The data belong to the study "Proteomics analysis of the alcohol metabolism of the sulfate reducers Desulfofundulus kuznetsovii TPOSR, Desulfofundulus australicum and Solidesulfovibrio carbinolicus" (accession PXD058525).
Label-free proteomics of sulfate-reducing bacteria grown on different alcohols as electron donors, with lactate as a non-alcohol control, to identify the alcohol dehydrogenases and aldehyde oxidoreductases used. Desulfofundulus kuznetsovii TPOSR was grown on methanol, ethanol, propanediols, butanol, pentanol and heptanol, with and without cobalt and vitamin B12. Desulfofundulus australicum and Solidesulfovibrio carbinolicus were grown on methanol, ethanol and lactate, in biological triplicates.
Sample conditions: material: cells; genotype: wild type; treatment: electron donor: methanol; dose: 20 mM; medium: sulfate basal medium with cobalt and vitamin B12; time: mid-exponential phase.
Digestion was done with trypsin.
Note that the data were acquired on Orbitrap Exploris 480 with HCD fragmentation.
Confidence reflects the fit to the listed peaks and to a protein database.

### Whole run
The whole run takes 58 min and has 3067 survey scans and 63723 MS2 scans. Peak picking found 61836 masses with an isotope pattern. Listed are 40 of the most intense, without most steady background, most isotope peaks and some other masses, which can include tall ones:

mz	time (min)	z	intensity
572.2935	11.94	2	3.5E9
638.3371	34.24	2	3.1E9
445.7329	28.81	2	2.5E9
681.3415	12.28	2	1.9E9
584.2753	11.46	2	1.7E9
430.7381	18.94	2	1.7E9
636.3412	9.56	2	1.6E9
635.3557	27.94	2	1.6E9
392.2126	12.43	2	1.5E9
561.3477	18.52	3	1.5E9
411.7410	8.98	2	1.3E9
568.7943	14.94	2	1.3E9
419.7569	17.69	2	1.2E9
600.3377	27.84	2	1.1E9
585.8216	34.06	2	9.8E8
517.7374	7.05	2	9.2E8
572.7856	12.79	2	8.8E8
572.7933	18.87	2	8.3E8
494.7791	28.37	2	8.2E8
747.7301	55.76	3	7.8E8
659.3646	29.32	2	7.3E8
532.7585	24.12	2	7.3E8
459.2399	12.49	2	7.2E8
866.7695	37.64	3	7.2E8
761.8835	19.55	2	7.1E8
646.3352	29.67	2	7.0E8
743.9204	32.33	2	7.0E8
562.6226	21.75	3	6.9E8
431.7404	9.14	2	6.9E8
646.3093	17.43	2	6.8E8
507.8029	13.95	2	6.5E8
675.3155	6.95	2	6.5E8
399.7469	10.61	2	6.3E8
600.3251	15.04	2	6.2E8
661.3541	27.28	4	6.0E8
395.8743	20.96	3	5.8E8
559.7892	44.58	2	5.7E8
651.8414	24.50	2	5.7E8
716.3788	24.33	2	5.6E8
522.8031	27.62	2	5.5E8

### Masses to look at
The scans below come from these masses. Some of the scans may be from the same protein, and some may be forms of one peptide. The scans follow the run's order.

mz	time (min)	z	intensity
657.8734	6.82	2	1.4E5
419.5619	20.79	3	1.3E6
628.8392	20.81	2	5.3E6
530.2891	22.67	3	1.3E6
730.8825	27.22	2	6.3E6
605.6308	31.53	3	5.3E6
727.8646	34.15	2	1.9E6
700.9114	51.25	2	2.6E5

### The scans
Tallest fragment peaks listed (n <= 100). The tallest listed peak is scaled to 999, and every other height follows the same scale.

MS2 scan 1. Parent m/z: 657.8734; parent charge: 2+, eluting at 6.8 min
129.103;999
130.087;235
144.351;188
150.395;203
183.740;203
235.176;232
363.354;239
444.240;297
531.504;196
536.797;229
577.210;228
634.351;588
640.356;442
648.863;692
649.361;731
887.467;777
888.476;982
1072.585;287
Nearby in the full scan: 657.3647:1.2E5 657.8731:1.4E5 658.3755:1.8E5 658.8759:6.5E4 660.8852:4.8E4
Plausible peptides: unidentified

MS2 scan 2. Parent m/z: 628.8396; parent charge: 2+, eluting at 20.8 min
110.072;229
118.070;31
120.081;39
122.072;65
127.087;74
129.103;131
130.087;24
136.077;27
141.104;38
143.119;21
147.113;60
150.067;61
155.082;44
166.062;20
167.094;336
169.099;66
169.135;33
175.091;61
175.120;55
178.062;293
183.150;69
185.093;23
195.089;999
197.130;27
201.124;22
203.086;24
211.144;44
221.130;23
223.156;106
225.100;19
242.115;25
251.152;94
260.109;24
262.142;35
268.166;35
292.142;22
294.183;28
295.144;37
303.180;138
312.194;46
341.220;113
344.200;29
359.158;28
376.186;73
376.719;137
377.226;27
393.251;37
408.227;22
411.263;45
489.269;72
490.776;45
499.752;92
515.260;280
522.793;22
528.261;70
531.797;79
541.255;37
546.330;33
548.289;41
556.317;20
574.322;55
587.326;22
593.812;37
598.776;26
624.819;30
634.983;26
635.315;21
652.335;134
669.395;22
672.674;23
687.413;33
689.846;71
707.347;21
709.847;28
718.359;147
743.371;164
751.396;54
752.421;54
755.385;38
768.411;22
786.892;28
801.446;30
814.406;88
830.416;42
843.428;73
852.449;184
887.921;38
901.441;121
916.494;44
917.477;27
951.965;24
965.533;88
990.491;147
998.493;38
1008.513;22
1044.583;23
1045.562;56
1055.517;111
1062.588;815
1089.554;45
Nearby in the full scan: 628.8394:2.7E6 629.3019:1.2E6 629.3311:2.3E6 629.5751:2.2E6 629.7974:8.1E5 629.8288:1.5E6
Plausible peptides:
  GHPLTVYLNDK, 99%
Fragment assignments: 147.113 = y1 | 262.142 = y2 | 376.186 = y3 | 489.269 = y4 | 652.335 = y5 | 751.396 = y6 | 852.449 = y7 | 965.533 = y8 | 1062.588 = y9 | 531.797 = y9++ | 195.089 = b2 | 292.142 = b3 | 303.180 = b6++ | 768.411 = b7 | 129.103 = y1-H2O | 130.087 = y1-NH3 | 359.158 = y3-NH3 | 635.315 = y5-NH3 | 1044.583 = y9-H2O | 1045.562 = y9-NH3 | 522.793 = y9-H2O++ | 587.326 = b6-H2O | 167.094 = a2 | 183.150 = PL-CO internal | 201.124 = TV internal | 211.144 = PL internal | 294.183 = PLT-H2O internal | 312.194 = PLT internal | 411.263 = PLTV internal | 687.413 = PLTVYL internal | 110.072 = immonium H | 136.077 = immonium Y
Likely interfering peptide: AMGPSALDPDQR (2+, m/z 629.30): 175.120 = y1 | 203.086 = b2 | 260.109 = b3 | 515.260 = y4 | 743.371 = y6 | 814.406 = y7 | 901.441 = y8 | 998.493 = y9 | 1055.517 = y10

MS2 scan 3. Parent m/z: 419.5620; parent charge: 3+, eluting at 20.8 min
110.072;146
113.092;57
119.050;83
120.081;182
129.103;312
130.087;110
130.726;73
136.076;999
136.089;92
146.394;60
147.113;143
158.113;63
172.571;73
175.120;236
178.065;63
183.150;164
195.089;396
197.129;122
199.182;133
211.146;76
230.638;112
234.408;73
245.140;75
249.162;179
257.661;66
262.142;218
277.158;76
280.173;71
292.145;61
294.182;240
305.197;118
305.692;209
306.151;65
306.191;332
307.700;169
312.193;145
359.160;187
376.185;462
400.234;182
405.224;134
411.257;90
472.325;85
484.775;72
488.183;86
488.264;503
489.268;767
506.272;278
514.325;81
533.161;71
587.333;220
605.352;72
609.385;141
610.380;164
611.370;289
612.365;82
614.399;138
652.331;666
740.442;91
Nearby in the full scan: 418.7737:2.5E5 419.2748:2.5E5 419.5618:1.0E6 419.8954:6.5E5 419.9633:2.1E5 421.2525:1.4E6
Same neutral mass as scan 2, in a different charge state and at about the same time. The peaks in common include scan 2's b2, b3, y1, y2, y3, y4 and y5.
Plausible peptides:
  GHPLTVYLNDK, 99%
Fragment assignments: 147.113 = y1 | 262.142 = y2 | 376.185 = y3 | 489.268 = y4 | 245.140 = y4++ | 652.331 = y5 | 195.089 = b2 | 292.145 = b3 | 405.224 = b4 | 506.272 = b5 | 605.352 = b6 | 129.103 = y1-H2O | 130.087 = y1-NH3 | 359.160 = y3-NH3 | 488.264 = b5-H2O | 587.333 = b6-H2O | 183.150 = PL-CO internal | 211.146 = PL internal | 249.162 = YL-CO internal | 277.158 = YL internal | 294.182 = PLT-H2O internal | 312.193 = PLT internal | 110.072 = immonium H | 136.076 = immonium Y

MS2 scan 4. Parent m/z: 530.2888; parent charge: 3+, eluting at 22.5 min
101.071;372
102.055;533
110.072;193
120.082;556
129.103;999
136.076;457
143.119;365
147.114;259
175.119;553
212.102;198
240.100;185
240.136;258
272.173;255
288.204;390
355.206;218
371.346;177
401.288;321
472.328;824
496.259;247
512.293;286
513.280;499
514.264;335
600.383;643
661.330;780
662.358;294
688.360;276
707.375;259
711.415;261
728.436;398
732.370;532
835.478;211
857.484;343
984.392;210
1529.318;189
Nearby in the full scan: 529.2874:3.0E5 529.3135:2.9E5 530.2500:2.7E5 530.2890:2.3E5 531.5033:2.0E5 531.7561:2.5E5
Plausible peptides:
  KQGEAFAEQQALLR, 99%
Fragment assignments: 175.119 = y1 | 288.204 = y2 | 401.288 = y3 | 472.328 = y4 | 600.383 = y5 | 728.436 = y6 | 857.484 = y7 | 514.264 = b5 | 661.330 = b6 | 732.370 = b7 | 711.415 = y6-NH3 | 240.136 = b2-NH3 | 496.259 = b5-H2O | 101.071 = immonium Q | 102.055 = immonium E | 120.082 = immonium F

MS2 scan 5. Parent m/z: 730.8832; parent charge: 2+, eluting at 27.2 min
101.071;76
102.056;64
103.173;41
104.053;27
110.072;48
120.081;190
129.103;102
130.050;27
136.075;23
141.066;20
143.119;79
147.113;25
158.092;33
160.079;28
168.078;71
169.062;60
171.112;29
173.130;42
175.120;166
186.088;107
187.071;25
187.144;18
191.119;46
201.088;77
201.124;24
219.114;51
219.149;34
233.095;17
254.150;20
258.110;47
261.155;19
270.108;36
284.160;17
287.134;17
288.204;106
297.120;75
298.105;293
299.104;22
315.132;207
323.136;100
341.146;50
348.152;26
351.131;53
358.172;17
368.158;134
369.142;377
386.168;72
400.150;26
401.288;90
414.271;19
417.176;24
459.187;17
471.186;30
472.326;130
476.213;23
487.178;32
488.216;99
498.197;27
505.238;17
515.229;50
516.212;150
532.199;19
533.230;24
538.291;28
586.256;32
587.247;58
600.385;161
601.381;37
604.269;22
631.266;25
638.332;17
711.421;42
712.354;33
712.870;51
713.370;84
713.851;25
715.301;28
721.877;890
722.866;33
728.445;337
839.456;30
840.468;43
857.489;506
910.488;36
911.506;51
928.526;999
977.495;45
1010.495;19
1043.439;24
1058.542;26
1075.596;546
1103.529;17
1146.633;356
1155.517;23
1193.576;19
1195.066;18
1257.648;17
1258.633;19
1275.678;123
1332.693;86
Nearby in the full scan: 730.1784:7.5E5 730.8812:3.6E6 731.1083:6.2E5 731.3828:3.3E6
Relative to scan 4, the neutral mass is about 128.09 Da lighter. Recurring here: scan 4's y1, y2, y3, y4, y5, y6 and y7. Moved by the same mass: that scan's b5 to 386.168 (b4 here), b7 to 604.269 (b6 here).
Plausible peptides:
  QGEAFAEQQALLR, 99%
Fragment assignments: 175.120 = y1 | 288.204 = y2 | 401.288 = y3 | 472.326 = y4 | 600.385 = y5 | 728.445 = y6 | 857.489 = y7 | 928.526 = y8 | 1075.596 = y9 | 1146.633 = y10 | 1275.678 = y11 | 1332.693 = y12 | 186.088 = b2 | 315.132 = b3 | 386.168 = b4 | 604.269 = b6 | 711.421 = y6-NH3 | 840.468 = y7-NH3 | 911.506 = y8-NH3 | 1257.648 = y11-H2O | 1258.633 = y11-NH3 | 168.078 = b2-H2O | 169.062 = b2-NH3 | 297.120 = b3-H2O | 298.105 = b3-NH3 | 368.158 = b4-H2O | 369.142 = b4-NH3 | 515.229 = b5-H2O | 516.212 = b5-NH3 | 587.247 = b6-NH3 | 715.301 = b7-H2O | 1043.439 = b10-NH3 | 101.071 = a1 | 158.092 = a2 | 287.134 = a3 | 358.172 = a4 | 721.877 = parent-H2O++ | 187.071 = GE internal | 191.119 = AF-CO internal | 201.088 = EA internal | 219.114 = AF internal | 258.110 = EQ internal | 476.213 = FAEQ internal | 102.056 = immonium E | 120.081 = immonium F

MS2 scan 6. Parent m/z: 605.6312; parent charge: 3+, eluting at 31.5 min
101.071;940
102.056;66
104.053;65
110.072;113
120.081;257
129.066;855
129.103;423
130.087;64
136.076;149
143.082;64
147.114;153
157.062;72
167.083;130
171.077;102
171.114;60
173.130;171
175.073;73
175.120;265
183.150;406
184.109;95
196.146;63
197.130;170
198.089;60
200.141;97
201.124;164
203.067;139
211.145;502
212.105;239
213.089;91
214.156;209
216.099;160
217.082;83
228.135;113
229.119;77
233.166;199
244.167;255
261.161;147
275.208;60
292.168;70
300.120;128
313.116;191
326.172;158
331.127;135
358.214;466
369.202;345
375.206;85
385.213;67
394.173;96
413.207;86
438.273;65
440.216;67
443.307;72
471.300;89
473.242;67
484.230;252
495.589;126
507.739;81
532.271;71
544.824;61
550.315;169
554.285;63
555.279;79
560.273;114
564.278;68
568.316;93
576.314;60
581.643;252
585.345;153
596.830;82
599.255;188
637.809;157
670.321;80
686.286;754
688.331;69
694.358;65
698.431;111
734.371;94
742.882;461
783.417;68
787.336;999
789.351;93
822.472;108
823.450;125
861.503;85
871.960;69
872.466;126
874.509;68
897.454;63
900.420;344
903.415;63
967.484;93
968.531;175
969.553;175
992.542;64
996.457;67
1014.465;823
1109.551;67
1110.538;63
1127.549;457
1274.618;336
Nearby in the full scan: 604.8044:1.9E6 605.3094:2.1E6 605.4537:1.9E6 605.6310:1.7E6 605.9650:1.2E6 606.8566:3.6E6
Plausible peptides:
  GASDPLFINLTSDDGHR, 99%
Fragment assignments: 175.120 = y1 | 369.202 = y3 | 484.230 = y4 | 599.255 = y5 | 686.286 = y6 | 787.336 = y7 | 394.173 = y7++ | 900.420 = y8 | 1014.465 = y9 | 507.739 = y9++ | 1127.549 = y10 | 564.278 = y10++ | 1274.618 = y11 | 637.809 = y11++ | 694.358 = y12++ | 742.882 = y13++ | 129.066 = b2 | 216.099 = b3 | 331.127 = b4 | 688.331 = b7 | 996.457 = y9-H2O | 734.371 = y13-NH3++ | 198.089 = b3-H2O | 313.116 = b4-H2O | 670.321 = b7-H2O | 897.454 = b9-H2O | 101.071 = a2 | 175.073 = SD-CO internal | 183.150 = PL-CO internal | 200.141 = IN-CO internal | 203.067 = SD internal | 211.145 = PL internal | 213.089 = DP internal | 228.135 = IN internal | 233.166 = LF-CO internal | 261.161 = LF internal | 300.120 = SDP internal | 326.172 = DPL internal | 358.214 = PLF internal | 375.206 = FIN internal | 413.207 = SDPL internal | 471.300 = PLFI internal | 473.242 = DPLF internal | 585.345 = PLFIN internal | 698.431 = PLFINL internal | 110.072 = immonium H | 120.081 = immonium F

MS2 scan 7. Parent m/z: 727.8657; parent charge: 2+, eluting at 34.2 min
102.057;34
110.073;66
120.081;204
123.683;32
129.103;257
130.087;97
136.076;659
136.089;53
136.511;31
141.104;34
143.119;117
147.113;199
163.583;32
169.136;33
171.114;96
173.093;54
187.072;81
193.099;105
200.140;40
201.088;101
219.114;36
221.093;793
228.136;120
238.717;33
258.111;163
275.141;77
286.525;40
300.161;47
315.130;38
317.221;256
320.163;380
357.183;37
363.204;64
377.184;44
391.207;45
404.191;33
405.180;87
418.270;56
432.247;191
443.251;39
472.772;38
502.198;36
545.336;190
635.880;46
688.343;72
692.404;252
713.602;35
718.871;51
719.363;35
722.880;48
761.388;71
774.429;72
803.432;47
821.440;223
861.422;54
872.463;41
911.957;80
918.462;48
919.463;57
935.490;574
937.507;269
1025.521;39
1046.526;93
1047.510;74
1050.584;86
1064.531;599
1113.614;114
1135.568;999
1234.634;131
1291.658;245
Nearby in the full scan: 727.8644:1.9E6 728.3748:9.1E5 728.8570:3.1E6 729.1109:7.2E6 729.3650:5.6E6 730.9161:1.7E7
Plausible peptides:
  YGVAENEFLDGLK, 99%
Fragment assignments: 147.113 = y1 | 317.221 = y3 | 432.247 = y4 | 545.336 = y5 | 692.404 = y6 | 821.440 = y7 | 935.490 = y8 | 1064.531 = y9 | 1135.568 = y10 | 1234.634 = y11 | 1291.658 = y12 | 221.093 = b2 | 320.163 = b3 | 129.103 = y1-H2O | 130.087 = y1-NH3 | 803.432 = y7-H2O | 918.462 = y8-NH3 | 1046.526 = y9-H2O | 1047.510 = y9-NH3 | 193.099 = a2 | 143.119 = VA-CO internal | 171.114 = VA internal | 173.093 = AE-CO internal | 201.088 = AE internal | 228.136 = GVA internal | 315.130 = AEN internal | 102.057 = immonium E | 120.081 = immonium F | 136.076 = immonium Y
Likely interfering peptide: ADAFIYDQISIAK (2+, m/z 727.88): 187.072 = b2 | 258.111 = b3 | 405.180 = b4 | 418.270 = y4 | 937.507 = y8 | 1050.584 = y9

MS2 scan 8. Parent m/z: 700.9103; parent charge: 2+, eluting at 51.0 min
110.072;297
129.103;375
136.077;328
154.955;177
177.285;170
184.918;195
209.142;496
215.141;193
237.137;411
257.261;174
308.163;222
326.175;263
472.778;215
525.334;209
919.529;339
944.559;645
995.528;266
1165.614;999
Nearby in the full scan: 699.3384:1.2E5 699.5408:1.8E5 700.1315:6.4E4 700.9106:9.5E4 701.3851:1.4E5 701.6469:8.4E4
Plausible peptides:
  EPVRELFQKVR, 45%
Fragment assignments: 919.529 = y7 | 326.175 = b3 | 308.163 = b3-H2O

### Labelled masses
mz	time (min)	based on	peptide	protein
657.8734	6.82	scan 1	unknown	-
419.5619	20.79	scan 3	GHPLTVYLNDK	DsrE/DsrF-like family protein (A0A4P6HKY6)
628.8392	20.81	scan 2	GHPLTVYLNDK	DsrE/DsrF-like family protein (A0A4P6HKY6)
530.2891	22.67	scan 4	KQGEAFAEQQALLR	DsrE/DsrF-like family protein (A0A4P6HKY6)
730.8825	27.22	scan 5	QGEAFAEQQALLR	DsrE/DsrF-like family protein (A0A4P6HKY6)
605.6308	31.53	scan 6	GASDPLFINLTSDDGHR	DsrE/DsrF-like family protein (A0A4P6HKY6)
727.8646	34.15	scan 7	YGVAENEFLDGLK	DsrE/DsrF-like family protein (A0A4P6HKY6)
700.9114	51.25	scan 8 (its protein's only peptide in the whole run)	EPVRELFQKVR (only a guess)	Acetyltransferase (A0A1M5DJ51), if the peptide is right (rests on one peptide)

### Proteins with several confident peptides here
- Scans 2, 3, 4, 5, 6 and 7: 5 peptides of DsrE/DsrF-like family protein (C3Y92_11585, A0A4P6HKY6, Solidesulfovibrio carbinolicus). These scans cover residues 25-41, 56-66, 74-87 and 106-118 of its 139 residues.